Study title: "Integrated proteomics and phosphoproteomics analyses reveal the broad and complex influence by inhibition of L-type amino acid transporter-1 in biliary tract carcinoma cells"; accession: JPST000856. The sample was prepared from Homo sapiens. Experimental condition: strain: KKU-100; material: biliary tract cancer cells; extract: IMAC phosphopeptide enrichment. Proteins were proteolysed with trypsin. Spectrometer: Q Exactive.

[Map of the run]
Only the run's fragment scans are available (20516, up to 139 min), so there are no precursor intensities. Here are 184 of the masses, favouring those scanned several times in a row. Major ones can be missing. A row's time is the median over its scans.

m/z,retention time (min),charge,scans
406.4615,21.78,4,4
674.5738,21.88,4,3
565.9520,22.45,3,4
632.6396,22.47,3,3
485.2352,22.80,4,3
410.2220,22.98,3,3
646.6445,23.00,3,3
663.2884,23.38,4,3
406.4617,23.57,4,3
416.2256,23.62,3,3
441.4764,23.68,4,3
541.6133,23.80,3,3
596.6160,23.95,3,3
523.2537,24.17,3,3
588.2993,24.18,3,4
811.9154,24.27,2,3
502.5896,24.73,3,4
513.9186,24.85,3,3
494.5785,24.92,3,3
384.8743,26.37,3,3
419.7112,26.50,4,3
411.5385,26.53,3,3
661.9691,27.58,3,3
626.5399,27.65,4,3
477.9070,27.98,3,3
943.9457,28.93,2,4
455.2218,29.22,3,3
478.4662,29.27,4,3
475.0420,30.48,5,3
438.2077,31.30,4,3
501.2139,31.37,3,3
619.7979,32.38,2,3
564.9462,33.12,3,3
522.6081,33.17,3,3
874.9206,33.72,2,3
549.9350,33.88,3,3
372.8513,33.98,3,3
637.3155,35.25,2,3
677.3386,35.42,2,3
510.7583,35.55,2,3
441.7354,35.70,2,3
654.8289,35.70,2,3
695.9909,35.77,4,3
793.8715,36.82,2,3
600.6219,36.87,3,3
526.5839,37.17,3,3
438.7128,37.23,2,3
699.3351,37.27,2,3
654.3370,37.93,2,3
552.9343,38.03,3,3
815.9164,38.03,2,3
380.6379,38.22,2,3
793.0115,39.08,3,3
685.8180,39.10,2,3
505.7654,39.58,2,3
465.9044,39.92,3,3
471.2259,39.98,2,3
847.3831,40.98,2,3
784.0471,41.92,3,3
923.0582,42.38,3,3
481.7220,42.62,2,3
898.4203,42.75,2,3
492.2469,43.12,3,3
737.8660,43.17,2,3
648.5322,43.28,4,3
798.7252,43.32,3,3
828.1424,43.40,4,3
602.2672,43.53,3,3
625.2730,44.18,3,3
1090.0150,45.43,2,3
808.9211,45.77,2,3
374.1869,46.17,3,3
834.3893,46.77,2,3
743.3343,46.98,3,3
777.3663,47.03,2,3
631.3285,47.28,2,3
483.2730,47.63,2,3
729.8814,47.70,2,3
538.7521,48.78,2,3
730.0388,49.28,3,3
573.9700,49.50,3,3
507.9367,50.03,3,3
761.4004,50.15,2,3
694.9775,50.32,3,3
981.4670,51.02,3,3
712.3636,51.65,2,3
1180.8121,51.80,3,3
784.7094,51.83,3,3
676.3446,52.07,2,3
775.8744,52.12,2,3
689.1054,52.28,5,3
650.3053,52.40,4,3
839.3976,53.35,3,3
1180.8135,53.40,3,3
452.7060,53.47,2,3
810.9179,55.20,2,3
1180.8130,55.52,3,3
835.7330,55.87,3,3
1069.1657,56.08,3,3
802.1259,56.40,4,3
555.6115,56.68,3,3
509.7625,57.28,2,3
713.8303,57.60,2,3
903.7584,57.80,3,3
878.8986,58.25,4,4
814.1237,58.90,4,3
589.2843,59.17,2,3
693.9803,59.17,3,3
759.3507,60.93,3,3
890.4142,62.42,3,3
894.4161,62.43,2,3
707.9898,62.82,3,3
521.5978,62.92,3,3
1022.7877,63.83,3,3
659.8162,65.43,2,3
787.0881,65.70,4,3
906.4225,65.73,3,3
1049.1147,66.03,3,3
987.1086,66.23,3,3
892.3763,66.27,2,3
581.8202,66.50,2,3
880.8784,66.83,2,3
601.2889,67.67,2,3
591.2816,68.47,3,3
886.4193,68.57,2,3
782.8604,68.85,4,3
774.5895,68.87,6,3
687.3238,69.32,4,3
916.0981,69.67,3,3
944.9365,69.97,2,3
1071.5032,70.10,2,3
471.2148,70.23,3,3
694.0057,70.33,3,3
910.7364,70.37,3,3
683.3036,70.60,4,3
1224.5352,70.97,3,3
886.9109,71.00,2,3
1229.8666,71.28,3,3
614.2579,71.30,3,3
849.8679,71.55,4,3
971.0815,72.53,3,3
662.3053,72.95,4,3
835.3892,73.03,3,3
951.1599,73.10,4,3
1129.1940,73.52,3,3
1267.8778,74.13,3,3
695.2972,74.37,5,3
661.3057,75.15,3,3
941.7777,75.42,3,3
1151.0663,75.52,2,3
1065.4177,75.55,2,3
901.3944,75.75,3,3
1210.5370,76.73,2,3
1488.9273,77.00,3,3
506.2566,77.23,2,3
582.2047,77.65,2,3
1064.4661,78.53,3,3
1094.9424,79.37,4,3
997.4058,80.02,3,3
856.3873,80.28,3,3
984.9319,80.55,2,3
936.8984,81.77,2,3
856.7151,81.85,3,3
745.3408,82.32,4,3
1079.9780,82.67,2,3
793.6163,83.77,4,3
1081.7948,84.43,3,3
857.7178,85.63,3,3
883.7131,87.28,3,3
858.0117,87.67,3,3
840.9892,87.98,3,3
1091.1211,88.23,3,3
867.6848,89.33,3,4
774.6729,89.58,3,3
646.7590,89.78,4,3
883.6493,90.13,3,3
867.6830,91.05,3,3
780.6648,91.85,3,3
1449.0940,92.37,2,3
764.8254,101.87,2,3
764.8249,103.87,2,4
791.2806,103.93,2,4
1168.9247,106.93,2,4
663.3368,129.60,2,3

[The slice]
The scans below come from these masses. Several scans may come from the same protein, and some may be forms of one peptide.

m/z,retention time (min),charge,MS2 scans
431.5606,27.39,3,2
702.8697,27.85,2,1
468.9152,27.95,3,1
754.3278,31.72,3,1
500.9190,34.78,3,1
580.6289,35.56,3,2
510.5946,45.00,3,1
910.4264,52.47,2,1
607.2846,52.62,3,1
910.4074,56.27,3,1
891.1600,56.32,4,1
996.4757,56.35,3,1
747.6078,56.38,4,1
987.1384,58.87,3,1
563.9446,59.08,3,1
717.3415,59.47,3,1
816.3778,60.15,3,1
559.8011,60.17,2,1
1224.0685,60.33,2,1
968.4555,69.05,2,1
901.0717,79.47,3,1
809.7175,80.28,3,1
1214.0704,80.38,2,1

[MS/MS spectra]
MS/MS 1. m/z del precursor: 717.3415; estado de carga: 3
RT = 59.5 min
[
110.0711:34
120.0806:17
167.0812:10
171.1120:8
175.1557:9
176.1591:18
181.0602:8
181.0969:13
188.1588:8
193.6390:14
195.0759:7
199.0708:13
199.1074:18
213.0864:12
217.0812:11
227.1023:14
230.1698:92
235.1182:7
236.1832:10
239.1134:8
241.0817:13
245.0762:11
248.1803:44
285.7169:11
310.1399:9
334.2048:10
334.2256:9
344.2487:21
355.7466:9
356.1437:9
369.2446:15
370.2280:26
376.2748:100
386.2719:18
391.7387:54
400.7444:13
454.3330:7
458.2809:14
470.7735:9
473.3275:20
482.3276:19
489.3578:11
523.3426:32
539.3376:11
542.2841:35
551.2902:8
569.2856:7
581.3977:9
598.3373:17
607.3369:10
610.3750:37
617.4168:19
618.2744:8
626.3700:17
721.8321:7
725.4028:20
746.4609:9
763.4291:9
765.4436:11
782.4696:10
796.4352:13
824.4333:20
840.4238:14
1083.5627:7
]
Candidate sequences:
#1 [+229.1629]-RIVS[+79.9663]DGEDEDDSFK[+229.1629] [0.99]
Peak annotations: {"immonium F": 120.0806, "b(1)++": 193.6390, "intact tag": 230.1698, "b(4)-H3PO4++": 334.2256, "y(1)": 376.2748, "b(1)": 386.2719, "b(5)-H3PO4++": 391.7387, "b(2)-NH3": 482.3276, "y(2)": 523.3426, "b(8)-H3PO4++": 542.2841, "b(3)-NH3": 581.3977, "y(3)": 610.3750, "b(11)-H3PO4++": 721.8321, "y(4)": 725.4028, "b(5)-H3PO4": 782.4696, "y(5)": 840.4238, "b(8)-H3PO4": 1083.5627}

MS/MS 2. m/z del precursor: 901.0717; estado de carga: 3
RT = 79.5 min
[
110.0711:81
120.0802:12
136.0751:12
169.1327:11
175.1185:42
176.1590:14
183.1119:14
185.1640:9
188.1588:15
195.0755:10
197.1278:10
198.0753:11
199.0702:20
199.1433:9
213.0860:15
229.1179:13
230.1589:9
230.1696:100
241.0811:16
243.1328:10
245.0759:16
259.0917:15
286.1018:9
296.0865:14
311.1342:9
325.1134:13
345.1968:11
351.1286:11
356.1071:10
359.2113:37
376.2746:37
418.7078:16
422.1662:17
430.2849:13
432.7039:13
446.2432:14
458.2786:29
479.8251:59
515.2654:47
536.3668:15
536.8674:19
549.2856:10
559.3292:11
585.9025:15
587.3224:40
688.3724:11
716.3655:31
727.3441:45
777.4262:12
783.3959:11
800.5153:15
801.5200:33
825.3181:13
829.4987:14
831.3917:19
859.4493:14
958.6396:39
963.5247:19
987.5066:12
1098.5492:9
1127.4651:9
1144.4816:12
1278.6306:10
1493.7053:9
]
Candidate sequences:
#1 [+229.1629]-SES[+79.9663]PDHM[+15.9949]VSQYQQALEEIER [0.90]
Peak annotations: {"immonium H": 110.0711, "immonium Y": 136.0751, "y(1)": 175.1185, "intact tag": 230.1696, "b(6)-H3PO4++": 432.7039, "b(2)": 446.2432, "b(3)-H3PO4": 515.2654, "y(9)-H2O++": 549.2856, "b(5)-H3PO4": 727.3441, "b(5)": 825.3181, "y(7)": 859.4493, "y(8)": 987.5066, "b(8)-CH4SO": 1144.4816, "y(10)": 1278.6306, "y(12)": 1493.7053}

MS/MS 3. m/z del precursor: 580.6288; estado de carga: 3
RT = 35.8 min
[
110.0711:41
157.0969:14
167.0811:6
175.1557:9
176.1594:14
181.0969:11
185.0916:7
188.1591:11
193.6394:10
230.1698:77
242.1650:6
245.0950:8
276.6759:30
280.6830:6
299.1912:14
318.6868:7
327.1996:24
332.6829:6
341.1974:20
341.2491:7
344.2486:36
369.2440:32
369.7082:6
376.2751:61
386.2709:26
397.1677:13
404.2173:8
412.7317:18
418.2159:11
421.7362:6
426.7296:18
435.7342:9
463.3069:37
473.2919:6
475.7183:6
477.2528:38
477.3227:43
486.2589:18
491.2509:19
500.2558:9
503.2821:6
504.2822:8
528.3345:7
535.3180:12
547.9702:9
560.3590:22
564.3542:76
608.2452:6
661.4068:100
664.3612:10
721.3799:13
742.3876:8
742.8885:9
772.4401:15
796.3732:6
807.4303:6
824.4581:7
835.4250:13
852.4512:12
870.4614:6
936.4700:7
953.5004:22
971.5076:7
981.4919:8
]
Candidate sequences:
#1 [+229.1629]-RPS[+79.9663]EGNEPSTK[+229.1629] [0.99]
Peak annotations: {"internal PS-CO": 157.0969, "internal PS-H2O": 167.0811, "internal PS": 185.0916, "b(1)++": 193.6394, "intact tag": 230.1698, "b(2)++": 242.1650, "b(3)-H3PO4++": 276.6759, "b(4)-H3PO4++": 341.1974, "b(5)-H3PO4++": 369.7082, "y(1)": 376.2751, "b(1)": 386.2709, "b(6)-H3PO4++": 426.7296, "b(6)++": 475.7183, "y(2)": 477.3227, "b(7)-H3PO4++": 491.2509, "parent-H3PO4+++": 547.9702, "y(3)": 564.3542, "y(4)": 661.4068, "y(5)-H2O": 772.4401, "b(6)-H3PO4": 852.4512, "b(7)-H3PO4": 981.4919}

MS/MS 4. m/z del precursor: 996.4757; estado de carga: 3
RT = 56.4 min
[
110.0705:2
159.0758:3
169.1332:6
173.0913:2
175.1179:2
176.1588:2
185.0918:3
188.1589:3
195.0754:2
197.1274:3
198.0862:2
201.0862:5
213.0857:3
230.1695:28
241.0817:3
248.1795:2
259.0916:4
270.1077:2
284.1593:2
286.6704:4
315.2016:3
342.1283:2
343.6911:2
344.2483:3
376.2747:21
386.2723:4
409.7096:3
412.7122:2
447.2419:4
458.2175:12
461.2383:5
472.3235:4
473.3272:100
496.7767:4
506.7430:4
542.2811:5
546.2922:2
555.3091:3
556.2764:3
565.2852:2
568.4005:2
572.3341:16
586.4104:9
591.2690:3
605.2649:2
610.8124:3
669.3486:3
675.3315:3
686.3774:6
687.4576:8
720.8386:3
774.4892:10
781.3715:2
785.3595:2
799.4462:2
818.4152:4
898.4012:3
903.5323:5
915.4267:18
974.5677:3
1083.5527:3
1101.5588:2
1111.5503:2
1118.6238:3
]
Candidate sequences:
#1 [+229.1629]-RADNC[+57.0215]S[+79.9663]PVAEEETTGSAESTLPK[+229.1629] [0.99]
Peak annotations: {"internal TG": 159.0758, "internal PV-CO": 169.1332, "internal AE-CO": 173.0913, "internal PV": 197.1274, "internal AE": 201.0862, "intact tag": 230.1695, "internal EE-H2O": 241.0817, "internal EE": 259.0916, "b(3)++": 286.6704, "b(4)++": 343.6911, "y(1)": 376.2747, "b(1)": 386.2723, "b(6)-H3PO4++": 458.2175, "y(2)": 473.3272, "b(7)-H3PO4++": 506.7430, "b(3)-NH3": 555.3091, "b(8)-H3PO4++": 556.2764, "y(3)-H2O": 568.4005, "b(3)": 572.3341, "y(3)": 586.4104, "b(8)++": 605.2649, "b(4)-NH3": 669.3486, "b(4)": 686.3774, "y(4)": 687.4576, "b(11)-H3PO4++": 720.8386, "y(5)": 774.4892, "b(12)-H3PO4++": 785.3595, "y(6)": 903.5323, "b(6)-H3PO4": 915.4267, "y(7)": 974.5677, "b(8)-H3PO4": 1111.5503, "y(9)": 1118.6238}

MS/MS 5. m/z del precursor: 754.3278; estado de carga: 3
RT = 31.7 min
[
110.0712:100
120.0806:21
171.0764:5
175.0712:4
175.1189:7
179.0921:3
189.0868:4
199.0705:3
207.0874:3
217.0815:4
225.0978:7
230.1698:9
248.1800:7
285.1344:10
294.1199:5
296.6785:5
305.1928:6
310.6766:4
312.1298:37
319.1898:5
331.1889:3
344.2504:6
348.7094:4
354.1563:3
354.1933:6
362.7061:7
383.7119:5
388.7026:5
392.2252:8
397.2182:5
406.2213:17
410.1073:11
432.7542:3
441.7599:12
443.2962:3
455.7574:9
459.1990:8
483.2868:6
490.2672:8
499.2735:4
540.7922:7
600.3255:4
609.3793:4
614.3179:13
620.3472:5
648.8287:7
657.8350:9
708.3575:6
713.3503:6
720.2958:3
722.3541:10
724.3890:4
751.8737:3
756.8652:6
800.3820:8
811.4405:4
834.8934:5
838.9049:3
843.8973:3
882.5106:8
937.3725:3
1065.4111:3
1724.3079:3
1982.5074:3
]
Candidate sequences:
#1 [+229.1629]-RGGHSSVSTESES[+79.9663]SSFHSS [0.80]
#2 [+229.1629]-RGGHSSVSTESESS[+79.9663]SFHSS [0.05]
Peak annotations, assuming the first: {"immonium H": 110.0712, "immonium F": 120.0806, "internal ST-H2O": 171.0764, "y(2)-H2O": 175.0712, "internal ST": 189.0868, "internal ES-H2O": 199.0705, "internal HS-H2O": 207.0874, "internal ES": 217.0815, "internal HS": 225.0978, "intact tag": 230.1698, "internal FH": 285.1344, "b(4)-NH3++": 310.6766, "y(3)-H2O": 312.1298, "b(4)++": 319.1898, "b(5)-NH3++": 354.1933, "b(5)++": 362.7061, "b(6)-H2O++": 397.2182, "b(6)++": 406.2213, "b(2)": 443.2962, "b(7)++": 455.7574, "y(4)-H2O": 459.1990, "b(3)-NH3": 483.2868, "b(8)-H2O++": 490.2672, "b(8)++": 499.2735, "b(9)-H2O++": 540.7922, "b(10)++": 614.3179, "b(4)-NH3": 620.3472, "b(11)-H2O++": 648.8287, "b(11)++": 657.8350, "b(12)-H2O++": 713.3503, "y(7)-H3PO4": 720.2958, "b(12)++": 722.3541, "b(13)-H3PO4++": 756.8652, "b(14)-H3PO4++": 800.3820, "b(6)": 811.4405, "b(15)-H3PO4++": 843.8973, "y(10)-H3PO4": 1065.4111}

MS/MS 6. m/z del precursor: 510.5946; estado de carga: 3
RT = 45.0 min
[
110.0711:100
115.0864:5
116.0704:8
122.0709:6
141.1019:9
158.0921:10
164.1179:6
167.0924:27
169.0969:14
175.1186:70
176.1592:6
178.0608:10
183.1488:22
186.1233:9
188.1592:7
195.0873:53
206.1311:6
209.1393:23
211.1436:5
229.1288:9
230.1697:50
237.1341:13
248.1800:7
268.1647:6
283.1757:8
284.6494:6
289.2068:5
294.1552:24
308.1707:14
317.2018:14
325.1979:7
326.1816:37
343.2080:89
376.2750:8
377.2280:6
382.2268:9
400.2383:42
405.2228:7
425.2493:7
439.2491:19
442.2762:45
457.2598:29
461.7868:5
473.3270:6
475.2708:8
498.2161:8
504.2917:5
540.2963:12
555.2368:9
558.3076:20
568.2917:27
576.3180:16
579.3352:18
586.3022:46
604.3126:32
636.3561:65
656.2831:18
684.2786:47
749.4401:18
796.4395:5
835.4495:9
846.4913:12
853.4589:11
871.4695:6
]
Candidate sequences:
#1 [+229.1629]-ST[+79.9663]GEPLGHVPAR [0.95]
Peak annotations: {"immonium H": 110.0711, "internal PA-CO": 141.1019, "y(1)-NH3": 158.0921, "internal GH-CO": 167.0924, "internal PA": 169.0969, "y(1)": 175.1186, "internal PL-CO": 183.1488, "internal GH": 195.0873, "internal HV-CO": 209.1393, "internal PL": 211.1436, "y(2)-NH3": 229.1288, "intact tag": 230.1697, "internal HV": 237.1341, "internal PLG": 268.1647, "a(1)": 289.2068, "internal GHV": 294.1552, "internal LGH": 308.1707, "b(1)": 317.2018, "y(3)-H2O": 325.1979, "y(3)-NH3": 326.1816, "y(3)": 343.2080, "b(2)-H3PO4": 400.2383, "internal PLGH": 405.2228, "y(4)-NH3": 425.2493, "y(4)": 442.2762, "b(3)-H3PO4": 457.2598, "b(2)": 498.2161, "internal PLGHV": 504.2917, "b(3)": 555.2368, "y(5)": 579.3352, "b(4)-H3PO4": 586.3022, "y(6)": 636.3561, "a(4)": 656.2831, "b(4)": 684.2786, "y(7)": 749.4401, "b(6)-H3PO4": 796.4395, "y(8)": 846.4913, "b(7)-H3PO4": 853.4589}

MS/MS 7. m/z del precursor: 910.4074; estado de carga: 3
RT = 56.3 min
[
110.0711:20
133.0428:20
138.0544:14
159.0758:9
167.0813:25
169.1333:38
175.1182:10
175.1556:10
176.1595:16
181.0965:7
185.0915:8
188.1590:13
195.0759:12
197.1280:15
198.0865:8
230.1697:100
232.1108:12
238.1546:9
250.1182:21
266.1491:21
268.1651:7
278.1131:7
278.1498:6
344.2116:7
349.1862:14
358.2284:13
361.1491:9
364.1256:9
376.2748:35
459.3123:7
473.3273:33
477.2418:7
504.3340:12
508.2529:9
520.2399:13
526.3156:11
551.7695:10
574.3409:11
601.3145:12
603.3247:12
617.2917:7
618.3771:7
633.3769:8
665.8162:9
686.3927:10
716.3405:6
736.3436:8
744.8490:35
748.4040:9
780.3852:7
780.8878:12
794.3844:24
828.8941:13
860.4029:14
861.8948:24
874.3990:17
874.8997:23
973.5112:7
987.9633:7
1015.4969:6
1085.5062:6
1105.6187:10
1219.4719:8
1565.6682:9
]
Candidate sequences:
#1 [+229.1629]-QGADREESPMTGVC[+57.0215]VQQS[+79.9663]PVASS [0.70]
#2 [+229.1629]-QGADREESPMTGVC[+57.0215]VQQSPVAS[+79.9663]S [0.20]
Peak annotations, assuming the first: {"immonium C(cam)": 133.0428, "intact tag": 230.1697, "b(1)": 358.2284, "b(7)++": 508.2529, "b(8)++": 551.7695, "b(4)": 601.3145, "b(10)++": 665.8162, "b(11)++": 716.3405, "b(12)-NH3++": 736.3436, "b(12)++": 744.8490, "b(13)++": 794.3844, "b(14)++": 874.3990, "b(14)++ isotope": 874.8997, "b(16)++": 987.9633, "b(7)": 1015.4969, "b(8)-NH3": 1085.5062}

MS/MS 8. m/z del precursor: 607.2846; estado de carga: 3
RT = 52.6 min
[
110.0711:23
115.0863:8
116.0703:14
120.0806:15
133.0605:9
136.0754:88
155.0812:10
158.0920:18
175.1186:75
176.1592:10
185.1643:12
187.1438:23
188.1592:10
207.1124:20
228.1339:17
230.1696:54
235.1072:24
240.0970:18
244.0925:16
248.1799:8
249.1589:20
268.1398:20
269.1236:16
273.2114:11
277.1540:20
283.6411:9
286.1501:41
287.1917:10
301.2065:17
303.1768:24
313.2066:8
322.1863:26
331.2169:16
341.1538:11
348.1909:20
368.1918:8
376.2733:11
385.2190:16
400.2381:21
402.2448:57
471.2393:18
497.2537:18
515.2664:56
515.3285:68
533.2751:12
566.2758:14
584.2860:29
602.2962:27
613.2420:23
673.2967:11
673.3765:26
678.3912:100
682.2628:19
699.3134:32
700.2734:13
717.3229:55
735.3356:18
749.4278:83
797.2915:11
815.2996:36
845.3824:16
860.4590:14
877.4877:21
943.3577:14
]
Candidate sequences:
#1 [+229.1629]-TS[+79.9663]DSDQQAYLVQR [0.95]
Peak annotations: {"immonium Y": 136.0754, "y(1)-NH3": 158.0920, "y(1)": 175.1186, "internal AY-CO": 207.1124, "internal VQ": 228.1339, "intact tag": 230.1696, "internal AY": 235.1072, "internal DQ": 244.0925, "internal YL-CO": 249.1589, "internal YL": 277.1540, "y(2)-NH3": 286.1501, "y(2)": 303.1768, "b(1)": 331.2169, "internal AYL": 348.1909, "y(3)-NH3": 385.2190, "b(2)-H3PO4": 400.2381, "y(3)": 402.2448, "b(3)-H3PO4": 515.2664, "y(4)": 515.3285, "b(4)-H3PO4": 602.2962, "b(3)": 613.2420, "y(5)": 678.3912, "b(4)-H2O": 682.2628, "b(4)": 700.2734, "b(5)-H3PO4": 717.3229, "y(6)": 749.4278, "b(5)-H2O": 797.2915, "b(5)": 815.2996, "b(6)-H3PO4": 845.3824, "y(7)-NH3": 860.4590, "y(7)": 877.4877, "b(6)": 943.3577}

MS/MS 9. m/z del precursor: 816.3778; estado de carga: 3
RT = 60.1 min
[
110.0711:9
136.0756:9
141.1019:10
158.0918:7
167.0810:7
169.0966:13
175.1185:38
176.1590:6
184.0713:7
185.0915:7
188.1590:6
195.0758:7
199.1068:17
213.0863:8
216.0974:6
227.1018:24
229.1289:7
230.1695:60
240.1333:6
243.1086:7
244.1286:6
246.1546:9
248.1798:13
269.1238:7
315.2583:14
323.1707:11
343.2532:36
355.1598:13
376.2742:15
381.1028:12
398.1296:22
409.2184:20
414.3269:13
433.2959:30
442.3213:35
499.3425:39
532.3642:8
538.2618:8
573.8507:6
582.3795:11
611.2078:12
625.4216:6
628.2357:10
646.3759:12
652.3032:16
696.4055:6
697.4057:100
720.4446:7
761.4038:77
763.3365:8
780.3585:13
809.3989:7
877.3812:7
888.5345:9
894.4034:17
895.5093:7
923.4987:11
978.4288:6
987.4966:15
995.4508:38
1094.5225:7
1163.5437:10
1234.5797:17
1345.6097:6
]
Candidate sequences:
#1 [+229.1629]-LVGM[+15.9949]DPEQAS[+79.9663]VTNQNEYAR [0.99]
Peak annotations: {"immonium Y": 136.0756, "y(1)-NH3": 158.0918, "y(1)": 175.1185, "internal DP-CO": 185.0915, "internal PE-CO": 199.1068, "internal DP": 213.0863, "internal TN": 216.0974, "internal PE": 227.1018, "y(2)-NH3": 229.1289, "intact tag": 230.1695, "internal NQ": 243.1086, "y(2)": 246.1546, "a(1)": 315.2583, "b(1)": 343.2532, "internal PEQ": 355.1598, "y(3)": 409.2184, "a(2)": 414.3269, "b(2)": 442.3213, "b(3)": 499.3425, "y(4)": 538.2618, "b(4)-CH4SO": 582.3795, "b(4)": 646.3759, "y(5)": 652.3032, "b(5)-CH4SO": 697.4057, "b(5)": 761.4038, "y(6)-NH3": 763.3365, "y(6)": 780.3585, "y(7)-NH3": 877.3812, "y(7)": 894.4034, "b(7)-CH4SO": 923.4987, "y(8)-NH3": 978.4288, "b(7)": 987.4966, "y(8)": 995.4508, "y(9)": 1094.5225, "y(10)-H3PO4": 1163.5437, "y(11)-H3PO4": 1234.5797}

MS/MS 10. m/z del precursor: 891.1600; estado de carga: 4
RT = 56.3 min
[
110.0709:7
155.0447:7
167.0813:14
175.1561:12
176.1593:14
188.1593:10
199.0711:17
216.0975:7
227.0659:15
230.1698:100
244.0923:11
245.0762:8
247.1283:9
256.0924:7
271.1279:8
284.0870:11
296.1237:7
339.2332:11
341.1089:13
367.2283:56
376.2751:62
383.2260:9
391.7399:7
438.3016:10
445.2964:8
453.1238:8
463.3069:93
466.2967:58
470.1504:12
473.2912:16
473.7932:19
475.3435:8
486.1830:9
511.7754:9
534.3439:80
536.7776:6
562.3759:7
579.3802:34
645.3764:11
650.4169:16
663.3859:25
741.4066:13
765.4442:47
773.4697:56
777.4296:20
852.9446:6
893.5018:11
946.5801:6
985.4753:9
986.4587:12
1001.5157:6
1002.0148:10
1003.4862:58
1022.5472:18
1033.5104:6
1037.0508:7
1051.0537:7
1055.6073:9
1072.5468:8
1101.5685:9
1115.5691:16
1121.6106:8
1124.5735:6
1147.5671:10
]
Candidate sequences:
#1 [+229.1629]-HVIADQEVM[+15.9949]ETNRVES[+79.9663]VEPS[+79.9663]ENEASK[+229.1629] [0.65]
#2 [+229.1629]-HVIADQEVM[+15.9949]ET[+79.9663]NRVESVEPS[+79.9663]ENEASK[+229.1629] [0.35]
Peak annotations, assuming the first: {"immonium H": 110.0709, "internal TN": 216.0975, "intact tag": 230.1698, "internal DQ": 244.0923, "a(1)": 339.2332, "b(1)": 367.2283, "y(1)": 376.2751, "b(5)++": 383.2260, "a(2)": 438.3016, "y(2)-H2O": 445.2964, "y(2)": 463.3069, "b(2)": 466.2967, "b(7)++": 511.7754, "y(3)": 534.3439, "y(8)-H3PO4++": 536.7776, "b(3)": 579.3802, "y(4)-H2O": 645.3764, "b(4)": 650.4169, "y(4)": 663.3859, "b(5)": 765.4442, "y(5)": 777.4296, "b(6)": 893.5018, "b(7)": 1022.5472, "b(16)-H3PO4++": 1033.5104, "y(8)-H3PO4": 1072.5468, "b(8)": 1121.6106, "b(18)-H3PO4++": 1147.5671}

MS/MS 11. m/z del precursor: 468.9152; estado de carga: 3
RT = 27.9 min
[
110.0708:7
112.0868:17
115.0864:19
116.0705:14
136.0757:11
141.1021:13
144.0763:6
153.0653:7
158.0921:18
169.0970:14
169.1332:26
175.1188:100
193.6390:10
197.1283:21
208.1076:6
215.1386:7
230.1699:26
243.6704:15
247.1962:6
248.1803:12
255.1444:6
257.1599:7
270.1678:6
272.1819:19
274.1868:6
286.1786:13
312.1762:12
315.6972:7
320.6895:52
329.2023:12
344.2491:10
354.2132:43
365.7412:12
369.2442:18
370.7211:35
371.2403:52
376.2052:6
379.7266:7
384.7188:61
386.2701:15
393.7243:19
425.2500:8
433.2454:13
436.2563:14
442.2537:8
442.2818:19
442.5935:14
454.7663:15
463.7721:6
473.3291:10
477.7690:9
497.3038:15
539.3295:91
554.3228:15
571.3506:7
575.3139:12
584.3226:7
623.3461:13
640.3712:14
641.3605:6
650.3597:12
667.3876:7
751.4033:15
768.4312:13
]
Candidate sequences:
#1 [+229.1629]-RQGS[+79.9663]QPAPVR [0.99]
Peak annotations: {"immonium R-NH3": 112.0868, "internal PA-CO": 141.1021, "y(1)-NH3": 158.0921, "internal PA": 169.0970, "internal PV-CO": 169.1332, "y(1)": 175.1188, "b(1)++": 193.6390, "internal PV": 197.1283, "intact tag": 230.1699, "y(2)-NH3": 257.1599, "y(5)++": 270.1678, "y(2)": 274.1868, "b(3)++": 286.1786, "b(4)-H3PO4++": 320.6895, "y(3)-NH3": 354.2132, "y(3)": 371.2403, "b(5)-H3PO4++": 384.7188, "b(1)": 386.2701, "y(4)-NH3": 425.2500, "b(6)-H3PO4++": 433.2454, "parent-H3PO4+++": 436.2563, "b(2)-NH3": 497.3038, "y(5)": 539.3295, "b(3)-NH3": 554.3228, "b(3)": 571.3506, "b(4)-H3PO4": 640.3712, "y(6)-NH3": 650.3597, "y(6)": 667.3876, "b(5)-H3PO4": 768.4312}

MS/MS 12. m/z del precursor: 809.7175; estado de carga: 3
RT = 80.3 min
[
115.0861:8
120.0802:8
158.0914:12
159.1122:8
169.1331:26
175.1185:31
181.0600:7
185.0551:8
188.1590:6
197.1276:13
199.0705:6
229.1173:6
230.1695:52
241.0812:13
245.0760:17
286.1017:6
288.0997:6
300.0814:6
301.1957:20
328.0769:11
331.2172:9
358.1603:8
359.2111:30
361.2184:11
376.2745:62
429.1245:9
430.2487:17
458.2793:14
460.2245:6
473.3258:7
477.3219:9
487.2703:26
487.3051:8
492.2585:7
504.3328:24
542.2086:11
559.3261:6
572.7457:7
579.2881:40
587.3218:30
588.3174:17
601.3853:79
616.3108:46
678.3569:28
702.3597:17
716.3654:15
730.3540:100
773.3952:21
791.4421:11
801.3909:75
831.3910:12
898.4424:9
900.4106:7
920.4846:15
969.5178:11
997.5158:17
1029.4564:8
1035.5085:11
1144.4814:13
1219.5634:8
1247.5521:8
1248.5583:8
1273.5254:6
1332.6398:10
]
Candidate sequences:
#1 [+229.1629]-EAGENAPVLS[+79.9663]DDELVSMSVR [0.99]
Peak annotations: {"y(1)-NH3": 158.0914, "internal PV-CO": 169.1331, "y(1)": 175.1185, "internal PV": 197.1276, "intact tag": 230.1695, "internal DE": 245.0760, "a(1)": 331.2172, "internal DEL": 358.1603, "b(1)": 359.2111, "y(3)": 361.2184, "b(2)": 430.2487, "b(3)": 487.2703, "y(4)": 492.2585, "y(5)": 579.2881, "a(4)": 588.3174, "b(4)": 616.3108, "y(6)": 678.3569, "a(5)": 702.3597, "y(13)-H3PO4++": 716.3654, "b(5)": 730.3540, "a(6)": 773.3952, "y(7)": 791.4421, "b(6)": 801.3909, "b(7)": 898.4424, "y(8)": 920.4846, "a(8)": 969.5178, "b(8)": 997.5158, "y(9)": 1035.5085, "y(11)-H3PO4": 1219.5634, "y(12)-H3PO4": 1332.6398}

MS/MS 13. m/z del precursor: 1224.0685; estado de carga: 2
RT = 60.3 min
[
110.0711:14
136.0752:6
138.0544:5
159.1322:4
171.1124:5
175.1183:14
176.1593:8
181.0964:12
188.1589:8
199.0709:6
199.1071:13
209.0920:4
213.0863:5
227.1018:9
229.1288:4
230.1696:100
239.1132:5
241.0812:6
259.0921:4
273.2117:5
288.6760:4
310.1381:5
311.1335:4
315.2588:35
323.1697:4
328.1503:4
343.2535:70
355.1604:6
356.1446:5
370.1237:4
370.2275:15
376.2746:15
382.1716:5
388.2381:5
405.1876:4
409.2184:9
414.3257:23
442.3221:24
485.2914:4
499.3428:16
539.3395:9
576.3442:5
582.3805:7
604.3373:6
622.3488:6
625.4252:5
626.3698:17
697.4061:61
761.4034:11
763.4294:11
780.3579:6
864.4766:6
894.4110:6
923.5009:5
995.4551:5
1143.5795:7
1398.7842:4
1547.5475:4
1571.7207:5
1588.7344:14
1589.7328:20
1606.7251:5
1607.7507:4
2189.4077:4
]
The same neutral mass as scan 9, at another charge and at about the same time. Recurring here: that scan's b(2), b(3), b(5), y(1), y(3), y(6), y(7) and y(8).
Candidate sequences:
#1 [+229.1629]-LVGM[+15.9949]DPEQAS[+79.9663]VTNQNEYAR [0.85]
#2 something unlisted [0.15]
Peak annotations: {"immonium Y": 136.0752, "y(1)": 175.1183, "y(2)-NH3": 229.1288, "intact tag": 230.1696, "a(1)": 315.2588, "b(1)": 343.2535, "internal PEQ": 355.1604, "y(3)": 409.2184, "a(2)": 414.3257, "b(2)": 442.3221, "b(3)": 499.3428, "b(4)-CH4SO": 582.3805, "b(5)-CH4SO": 697.4061, "b(5)": 761.4034, "y(6)": 780.3579, "y(7)": 894.4110, "b(7)-CH4SO": 923.5009, "y(8)": 995.4551, "y(14)-H3PO4": 1588.7344, "y(14)-H3PO4 isotope": 1589.7328}

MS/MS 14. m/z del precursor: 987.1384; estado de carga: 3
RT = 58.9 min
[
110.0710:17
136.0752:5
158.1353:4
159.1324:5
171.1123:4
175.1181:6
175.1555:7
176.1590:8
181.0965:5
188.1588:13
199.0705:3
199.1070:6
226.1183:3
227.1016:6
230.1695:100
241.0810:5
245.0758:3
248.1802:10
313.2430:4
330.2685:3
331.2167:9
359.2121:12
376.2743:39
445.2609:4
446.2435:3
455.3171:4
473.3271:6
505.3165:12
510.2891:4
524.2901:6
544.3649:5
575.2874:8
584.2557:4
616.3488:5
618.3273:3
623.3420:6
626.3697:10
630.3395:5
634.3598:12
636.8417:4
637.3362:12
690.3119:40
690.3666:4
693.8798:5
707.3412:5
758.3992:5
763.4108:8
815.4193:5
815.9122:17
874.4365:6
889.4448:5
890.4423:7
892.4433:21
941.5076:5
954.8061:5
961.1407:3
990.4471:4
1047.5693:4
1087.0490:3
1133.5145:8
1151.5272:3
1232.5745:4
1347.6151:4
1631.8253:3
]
Candidate sequences: unidentified

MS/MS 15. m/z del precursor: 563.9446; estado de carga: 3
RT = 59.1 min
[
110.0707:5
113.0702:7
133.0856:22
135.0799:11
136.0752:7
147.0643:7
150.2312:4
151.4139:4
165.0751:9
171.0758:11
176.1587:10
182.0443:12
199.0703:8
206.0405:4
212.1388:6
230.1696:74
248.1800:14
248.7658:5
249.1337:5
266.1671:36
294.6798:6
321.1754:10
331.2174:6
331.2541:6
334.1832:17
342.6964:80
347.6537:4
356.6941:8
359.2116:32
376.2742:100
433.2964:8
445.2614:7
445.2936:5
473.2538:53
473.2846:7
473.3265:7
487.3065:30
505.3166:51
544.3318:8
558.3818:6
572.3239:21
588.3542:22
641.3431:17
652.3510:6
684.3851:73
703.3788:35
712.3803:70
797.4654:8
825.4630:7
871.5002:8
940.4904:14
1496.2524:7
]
Candidate sequences:
#1 [+229.1629]-ENVS[+79.9663]ALDM[+15.9949]EK[+229.1629] [0.99]
Peak annotations: {"intact tag": 230.1696, "a(1)": 331.2174, "b(1)": 359.2116, "y(1)": 376.2742, "a(2)": 445.2614, "b(2)": 473.2538, "y(2)-H2O": 487.3065, "y(2)": 505.3166, "a(3)": 544.3318, "b(3)": 572.3239, "y(3)-CH4SO": 588.3542, "b(4)-H3PO4": 641.3431, "y(3)": 652.3510, "y(4)-CH4SO": 703.3788, "b(5)-H3PO4": 712.3803, "b(6)-H3PO4": 825.4630, "b(7)-H3PO4": 940.4904}

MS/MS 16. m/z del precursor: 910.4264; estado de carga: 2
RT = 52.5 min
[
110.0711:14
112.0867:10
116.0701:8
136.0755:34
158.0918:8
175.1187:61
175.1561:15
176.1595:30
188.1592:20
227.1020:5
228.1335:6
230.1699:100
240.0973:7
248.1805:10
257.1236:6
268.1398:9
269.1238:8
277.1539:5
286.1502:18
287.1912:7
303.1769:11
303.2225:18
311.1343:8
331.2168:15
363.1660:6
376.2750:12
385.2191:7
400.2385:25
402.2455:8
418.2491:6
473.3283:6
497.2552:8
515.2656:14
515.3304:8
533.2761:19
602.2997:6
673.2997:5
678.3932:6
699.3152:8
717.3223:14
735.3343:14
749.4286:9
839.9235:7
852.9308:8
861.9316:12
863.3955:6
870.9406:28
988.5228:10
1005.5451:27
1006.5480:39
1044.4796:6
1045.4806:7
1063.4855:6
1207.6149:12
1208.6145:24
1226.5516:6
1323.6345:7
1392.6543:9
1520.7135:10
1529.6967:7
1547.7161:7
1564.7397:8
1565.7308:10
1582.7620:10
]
The same neutral mass as scan 8, at another charge and at about the same time. A modification may sit on another residue here, which would move the fragments between the two sites. The peaks in common include scan 8's b(1), y(1), y(2), y(3), y(4), y(5) and y(6).
Candidate sequences:
#1 [+229.1629]-TSDS[+79.9663]DQQAYLVQR [0.95]
Peak annotations: {"immonium R-NH3": 112.0867, "immonium Y": 136.0755, "y(1)-NH3": 158.0918, "y(1)": 175.1187, "intact tag": 230.1699, "y(2)-NH3": 286.1502, "y(2)": 303.1769, "a(1)": 303.2225, "b(1)": 331.2168, "internal QAY": 363.1660, "y(3)-NH3": 385.2191, "b(2)-H2O": 400.2385, "y(3)": 402.2455, "b(2)": 418.2491, "b(3)-H2O": 515.2656, "y(4)": 515.3304, "b(3)": 533.2761, "b(4)-H3PO4": 602.2997, "y(5)": 678.3932, "b(5)-H3PO4": 717.3223, "y(6)": 749.4286, "y(8)-NH3": 988.5228, "y(8)": 1005.5451, "b(8)-H3PO4": 1044.4796}

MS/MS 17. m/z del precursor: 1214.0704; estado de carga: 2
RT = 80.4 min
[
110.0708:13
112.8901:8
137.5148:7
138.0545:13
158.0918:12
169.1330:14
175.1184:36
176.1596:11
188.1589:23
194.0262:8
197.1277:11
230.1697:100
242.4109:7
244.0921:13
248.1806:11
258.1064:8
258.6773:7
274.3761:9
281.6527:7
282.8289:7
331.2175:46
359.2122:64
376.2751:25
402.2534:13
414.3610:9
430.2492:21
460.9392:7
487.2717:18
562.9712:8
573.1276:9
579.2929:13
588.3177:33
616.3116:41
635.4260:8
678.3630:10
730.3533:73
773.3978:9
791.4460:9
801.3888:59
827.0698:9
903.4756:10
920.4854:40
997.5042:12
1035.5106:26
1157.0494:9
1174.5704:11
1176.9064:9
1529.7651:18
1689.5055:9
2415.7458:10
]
Same neutral mass as scan 12, at another charge and at about the same time. Shared peaks include that scan's b(6), b(8), y(1), y(5), y(6), y(7), y(8) and y(9).
Candidate sequences:
#1 [+229.1629]-EAGENAPVLS[+79.9663]DDELVSMSVR [0.99]
Peak annotations: {"y(1)-NH3": 158.0918, "internal PV-CO": 169.1330, "y(1)": 175.1184, "internal PV": 197.1277, "intact tag": 230.1697, "internal EN": 244.0921, "internal AGE": 258.1064, "a(1)": 331.2175, "b(1)": 359.2122, "a(2)": 402.2534, "b(2)": 430.2492, "b(3)": 487.2717, "y(5)": 579.2929, "a(4)": 588.3177, "b(4)": 616.3116, "y(6)": 678.3630, "b(5)": 730.3533, "a(6)": 773.3978, "y(7)": 791.4460, "b(6)": 801.3888, "y(8)": 920.4854, "b(8)": 997.5042, "y(9)": 1035.5106}

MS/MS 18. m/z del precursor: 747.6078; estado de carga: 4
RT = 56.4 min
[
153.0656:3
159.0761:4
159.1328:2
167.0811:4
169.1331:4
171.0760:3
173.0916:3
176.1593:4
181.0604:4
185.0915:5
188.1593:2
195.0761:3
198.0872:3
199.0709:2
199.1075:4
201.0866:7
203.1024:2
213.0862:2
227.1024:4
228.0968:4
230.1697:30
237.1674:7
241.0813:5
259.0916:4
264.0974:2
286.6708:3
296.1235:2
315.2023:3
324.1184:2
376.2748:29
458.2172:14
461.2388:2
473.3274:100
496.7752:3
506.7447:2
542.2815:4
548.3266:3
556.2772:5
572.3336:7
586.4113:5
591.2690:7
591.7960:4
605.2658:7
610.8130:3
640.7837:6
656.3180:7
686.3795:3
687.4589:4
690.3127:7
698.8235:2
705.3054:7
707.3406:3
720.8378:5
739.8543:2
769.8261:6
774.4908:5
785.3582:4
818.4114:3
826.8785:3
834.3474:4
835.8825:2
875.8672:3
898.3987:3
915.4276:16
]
Same neutral mass as scan 4, at another charge and at about the same time. Recurring here: scan 4's b(3)++, b(4), b(8)++, y(1), y(2), y(3), y(4) and y(5).
Candidate sequences:
#1 [+229.1629]-RADNC[+57.0215]S[+79.9663]PVAEEETTGSAESTLPK[+229.1629] [0.99]
Peak annotations: {"internal TG": 159.0761, "internal AE-CO": 173.0916, "internal TT-H2O": 185.0915, "internal AE": 201.0866, "internal TT": 203.1024, "intact tag": 230.1697, "y(2)++": 237.1674, "internal EE-H2O": 241.0813, "internal EE": 259.0916, "b(3)++": 286.6708, "y(1)": 376.2748, "b(6)-H3PO4++": 458.2172, "y(2)": 473.3274, "b(7)-H3PO4++": 506.7447, "b(8)-H3PO4++": 556.2772, "b(3)": 572.3336, "y(3)": 586.4113, "b(9)-H3PO4++": 591.7960, "b(8)++": 605.2658, "b(9)++": 640.7837, "b(10)-H3PO4++": 656.3180, "b(4)": 686.3795, "y(4)": 687.4589, "b(10)++": 705.3054, "b(11)-H3PO4++": 720.8378, "b(11)++": 769.8261, "y(5)": 774.4908, "b(12)-H3PO4++": 785.3582, "b(12)++": 834.3474, "b(13)-H3PO4++": 835.8825, "b(13)-H2O++": 875.8672, "b(6)-H3PO4": 915.4276}

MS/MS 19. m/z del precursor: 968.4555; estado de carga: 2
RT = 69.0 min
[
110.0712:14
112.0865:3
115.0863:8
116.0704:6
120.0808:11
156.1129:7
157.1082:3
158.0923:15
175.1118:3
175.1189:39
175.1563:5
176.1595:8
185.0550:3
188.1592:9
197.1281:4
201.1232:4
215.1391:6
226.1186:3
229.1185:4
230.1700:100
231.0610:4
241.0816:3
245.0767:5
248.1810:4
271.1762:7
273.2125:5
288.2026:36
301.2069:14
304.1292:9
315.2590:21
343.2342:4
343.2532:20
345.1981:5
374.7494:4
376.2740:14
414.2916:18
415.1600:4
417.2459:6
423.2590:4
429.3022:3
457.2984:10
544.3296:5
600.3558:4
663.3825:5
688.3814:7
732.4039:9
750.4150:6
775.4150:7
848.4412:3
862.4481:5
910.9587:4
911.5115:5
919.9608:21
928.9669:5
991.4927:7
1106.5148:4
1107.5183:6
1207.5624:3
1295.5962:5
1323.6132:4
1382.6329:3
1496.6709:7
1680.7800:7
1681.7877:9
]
Candidate sequences:
#1 [+229.1629]-LNSSGSSEDS[+79.9663]FVEIR [0.90]
Peak annotations: {"immonium R-NH3": 112.0865, "immonium F": 120.0808, "y(1)-H2O": 157.1082, "y(1)-NH3": 158.0923, "y(1)": 175.1189, "intact tag": 230.1700, "y(2)-NH3": 271.1762, "y(2)": 288.2026, "a(1)": 315.2590, "b(1)": 343.2532, "y(3)": 417.2459, "a(2)": 429.3022, "b(2)": 457.2984, "b(3)": 544.3296, "y(5)": 663.3825, "b(5)": 688.3814, "y(6)-H3PO4": 732.4039, "b(6)": 775.4150, "b(7)": 862.4481, "b(8)": 991.4927, "b(9)": 1106.5148, "b(9) isotope": 1107.5183, "y(11)-H3PO4": 1207.5624}

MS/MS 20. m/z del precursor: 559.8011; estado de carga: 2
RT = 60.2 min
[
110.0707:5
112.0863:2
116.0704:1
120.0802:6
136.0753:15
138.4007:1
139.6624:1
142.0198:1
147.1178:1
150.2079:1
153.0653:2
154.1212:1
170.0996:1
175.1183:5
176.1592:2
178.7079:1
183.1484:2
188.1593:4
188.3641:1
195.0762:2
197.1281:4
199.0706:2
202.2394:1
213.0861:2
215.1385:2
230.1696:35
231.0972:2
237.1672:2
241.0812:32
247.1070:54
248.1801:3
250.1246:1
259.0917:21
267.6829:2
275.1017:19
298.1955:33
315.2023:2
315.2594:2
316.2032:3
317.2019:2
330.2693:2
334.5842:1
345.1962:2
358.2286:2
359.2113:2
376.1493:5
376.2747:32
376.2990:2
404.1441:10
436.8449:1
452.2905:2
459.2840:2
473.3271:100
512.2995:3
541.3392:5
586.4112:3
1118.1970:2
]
Candidate sequences: no confident match

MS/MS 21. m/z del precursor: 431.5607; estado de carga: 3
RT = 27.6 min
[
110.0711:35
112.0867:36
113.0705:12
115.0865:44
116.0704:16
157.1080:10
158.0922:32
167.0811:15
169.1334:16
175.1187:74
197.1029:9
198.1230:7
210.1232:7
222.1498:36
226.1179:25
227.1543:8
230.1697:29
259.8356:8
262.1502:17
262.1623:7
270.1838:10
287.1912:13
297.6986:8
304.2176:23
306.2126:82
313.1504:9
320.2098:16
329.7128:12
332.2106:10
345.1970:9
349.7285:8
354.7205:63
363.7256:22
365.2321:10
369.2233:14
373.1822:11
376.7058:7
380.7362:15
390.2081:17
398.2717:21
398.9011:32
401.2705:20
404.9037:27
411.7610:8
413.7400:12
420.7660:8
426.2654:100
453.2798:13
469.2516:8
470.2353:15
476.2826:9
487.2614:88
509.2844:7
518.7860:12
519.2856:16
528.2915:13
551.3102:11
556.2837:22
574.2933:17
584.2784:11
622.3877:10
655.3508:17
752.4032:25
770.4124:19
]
Candidate sequences:
#1 [+229.1629]-GRPVS[+79.9663]PQSR [0.99]
Peak annotations: {"immonium R-NH3": 112.0867, "y(1)-H2O": 157.1080, "y(1)-NH3": 158.0922, "y(1)": 175.1187, "internal PQ-CO": 198.1230, "b(2)++": 222.1498, "internal PQ": 226.1179, "intact tag": 230.1697, "y(2)": 262.1502, "b(3)-NH3++": 262.1623, "b(1)": 287.1912, "internal PQS": 313.1504, "b(4)++": 320.2098, "b(5)-H3PO4++": 354.7205, "y(3)-NH3": 373.1822, "y(7)-H3PO4++": 376.7058, "y(3)": 390.2081, "parent-H3PO4+++": 398.9011, "b(2)-NH3": 426.2654, "y(4)-H2O": 469.2516, "y(4)-NH3": 470.2353, "y(4)": 487.2614, "y(5)-H3PO4": 556.2837, "b(4)-NH3": 622.3877, "y(6)-H3PO4": 655.3508, "y(7)-H3PO4": 752.4032}

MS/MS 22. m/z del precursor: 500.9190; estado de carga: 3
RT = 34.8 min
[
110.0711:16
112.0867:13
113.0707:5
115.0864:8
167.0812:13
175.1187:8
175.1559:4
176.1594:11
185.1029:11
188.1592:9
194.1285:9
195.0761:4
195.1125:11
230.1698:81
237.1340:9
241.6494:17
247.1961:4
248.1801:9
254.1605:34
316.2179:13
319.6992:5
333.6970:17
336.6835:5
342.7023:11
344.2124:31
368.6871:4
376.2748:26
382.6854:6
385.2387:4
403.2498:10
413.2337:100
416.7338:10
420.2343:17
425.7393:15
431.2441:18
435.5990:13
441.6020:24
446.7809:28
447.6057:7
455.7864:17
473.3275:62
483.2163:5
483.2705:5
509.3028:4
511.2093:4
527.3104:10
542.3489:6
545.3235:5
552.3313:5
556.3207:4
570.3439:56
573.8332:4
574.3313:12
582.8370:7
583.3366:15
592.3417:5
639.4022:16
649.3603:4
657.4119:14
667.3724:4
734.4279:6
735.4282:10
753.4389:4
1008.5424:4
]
Candidate sequences:
#1 [+229.1629]-NS[+79.9663]PRPS[+79.9663]PK[+229.1629] [0.99]
Peak annotations: {"immonium R-NH3": 112.0867, "intact tag": 230.1698, "a(1)": 316.2179, "b(4)-H3PO4++": 333.6970, "b(1)": 344.2124, "y(1)": 376.2748, "b(4)++": 382.6854, "b(2)-H3PO4": 413.2337, "y(6)-H3PO4++": 446.7809, "y(2)": 473.3275, "a(2)": 483.2163, "b(2)": 511.2093, "y(3)-H3PO4": 542.3489, "y(4)-H3PO4": 639.4022}

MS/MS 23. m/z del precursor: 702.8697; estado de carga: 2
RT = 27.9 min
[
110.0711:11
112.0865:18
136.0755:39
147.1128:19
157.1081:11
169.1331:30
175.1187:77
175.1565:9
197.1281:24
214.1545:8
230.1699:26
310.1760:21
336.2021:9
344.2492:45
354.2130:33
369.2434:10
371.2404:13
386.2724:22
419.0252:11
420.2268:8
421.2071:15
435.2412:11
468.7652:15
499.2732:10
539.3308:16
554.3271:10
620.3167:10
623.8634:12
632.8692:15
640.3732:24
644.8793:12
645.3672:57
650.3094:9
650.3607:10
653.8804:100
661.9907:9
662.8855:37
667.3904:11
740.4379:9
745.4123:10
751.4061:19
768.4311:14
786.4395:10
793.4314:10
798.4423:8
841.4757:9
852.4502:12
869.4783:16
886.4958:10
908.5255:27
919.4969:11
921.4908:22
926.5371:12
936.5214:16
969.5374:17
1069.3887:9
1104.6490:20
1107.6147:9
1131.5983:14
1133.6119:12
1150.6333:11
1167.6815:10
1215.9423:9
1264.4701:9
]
Same neutral mass as scan 11, in a different charge state and at about the same time. The peaks in common include that scan's b(1), y(1), y(3), y(5) and y(6).
Candidate sequences:
#1 [+229.1629]-RQGS[+79.9663]QPAPVR [0.99]
Peak annotations: {"immonium R-NH3": 112.0865, "y(1)-H2O": 157.1081, "y(1)": 175.1187, "intact tag": 230.1699, "y(3)-NH3": 354.2130, "y(3)": 371.2404, "b(1)": 386.2724, "b(7)-H3PO4++": 468.7652, "y(5)": 539.3308, "b(3)-NH3": 554.3271, "b(4)-H3PO4": 640.3732, "y(6)-NH3": 650.3607, "parent-H3PO4++": 653.8804, "y(6)": 667.3904, "b(5)-H3PO4": 768.4311, "y(8)-H3PO4": 793.4314, "y(9)-H3PO4": 921.4908, "b(7)-H3PO4": 936.5214}

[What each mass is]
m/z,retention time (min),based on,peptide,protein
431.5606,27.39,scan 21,[+229.1629]-GRPVS[+79.9663]PQSR,TANC1
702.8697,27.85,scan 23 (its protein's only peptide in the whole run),[+229.1629]-RQGS[+79.9663]QPAPVR,MINDY4 (rests on one peptide)
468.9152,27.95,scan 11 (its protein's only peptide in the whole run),[+229.1629]-RQGS[+79.9663]QPAPVR,MINDY4 (rests on one peptide)
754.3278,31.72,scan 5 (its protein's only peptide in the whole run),[+229.1629]-RGGHSSVSTESES[+79.9663]SSFHSS (site uncertain),CXCR4 (rests on one peptide)
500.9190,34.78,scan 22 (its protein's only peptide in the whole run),[+229.1629]-NS[+79.9663]PRPS[+79.9663]PK[+229.1629],SLAIN2 (rests on one peptide)
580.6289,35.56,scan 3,[+229.1629]-RPS[+79.9663]EGNEPSTK[+229.1629],TMEM237
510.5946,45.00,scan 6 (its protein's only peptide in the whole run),[+229.1629]-ST[+79.9663]GEPLGHVPAR,LPP (rests on one peptide)
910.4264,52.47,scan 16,[+229.1629]-TSDS[+79.9663]DQQAYLVQR,OPTN
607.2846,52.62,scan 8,[+229.1629]-TS[+79.9663]DSDQQAYLVQR,OPTN
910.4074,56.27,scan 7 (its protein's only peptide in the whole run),[+229.1629]-QGADREESPMTGVC[+57.0215]VQQS[+79.9663]PVASS (site uncertain),DYRK1A (rests on one peptide)
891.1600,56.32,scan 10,[+229.1629]-HVIADQEVM[+15.9949]ETNRVES[+79.9663]VEPS[+79.9663]ENEASK[+229.1629] (site uncertain),PNN
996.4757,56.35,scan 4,[+229.1629]-RADNC[+57.0215]S[+79.9663]PVAEEETTGSAESTLPK[+229.1629],TANC1
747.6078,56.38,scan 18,[+229.1629]-RADNC[+57.0215]S[+79.9663]PVAEEETTGSAESTLPK[+229.1629],TANC1
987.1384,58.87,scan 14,no label,-
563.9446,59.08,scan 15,[+229.1629]-ENVS[+79.9663]ALDM[+15.9949]EK[+229.1629],PNN
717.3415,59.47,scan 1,[+229.1629]-RIVS[+79.9663]DGEDEDDSFK[+229.1629],ERCC6L
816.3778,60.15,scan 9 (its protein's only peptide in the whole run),[+229.1629]-LVGM[+15.9949]DPEQAS[+79.9663]VTNQNEYAR,ZDHHC20 (rests on one peptide)
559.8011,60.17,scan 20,no label,-
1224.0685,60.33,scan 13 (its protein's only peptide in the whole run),[+229.1629]-LVGM[+15.9949]DPEQAS[+79.9663]VTNQNEYAR,ZDHHC20 (rests on one peptide)
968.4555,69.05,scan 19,[+229.1629]-LNSSGSSEDS[+79.9663]FVEIR,OPTN
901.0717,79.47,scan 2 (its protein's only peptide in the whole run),[+229.1629]-SES[+79.9663]PDHM[+15.9949]VSQYQQALEEIER,MORC3 (rests on one peptide)
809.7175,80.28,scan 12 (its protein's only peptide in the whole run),[+229.1629]-EAGENAPVLS[+79.9663]DDELVSMSVR,MAFK (rests on one peptide)
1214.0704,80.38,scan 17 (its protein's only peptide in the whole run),[+229.1629]-EAGENAPVLS[+79.9663]DDELVSMSVR,MAFK (rests on one peptide)

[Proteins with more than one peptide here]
- Scans 4, 18 and 21: 2 peptides of Protein TANC1 (TANC1, Q9C0D5). These scans cover residues 265-287 and 1499-1507 of its 1861 residues.
- Scans 8, 16 and 19: 2 peptides of Optineurin (OPTN, Q96CV9). These scans cover residues 168-182 and 525-537 of its 577 residues.
- Scans 10 and 15: 2 peptides of Pinin (PNN, Q9H307). These scans cover residues 398-423 and 447-456 of its 717 residues.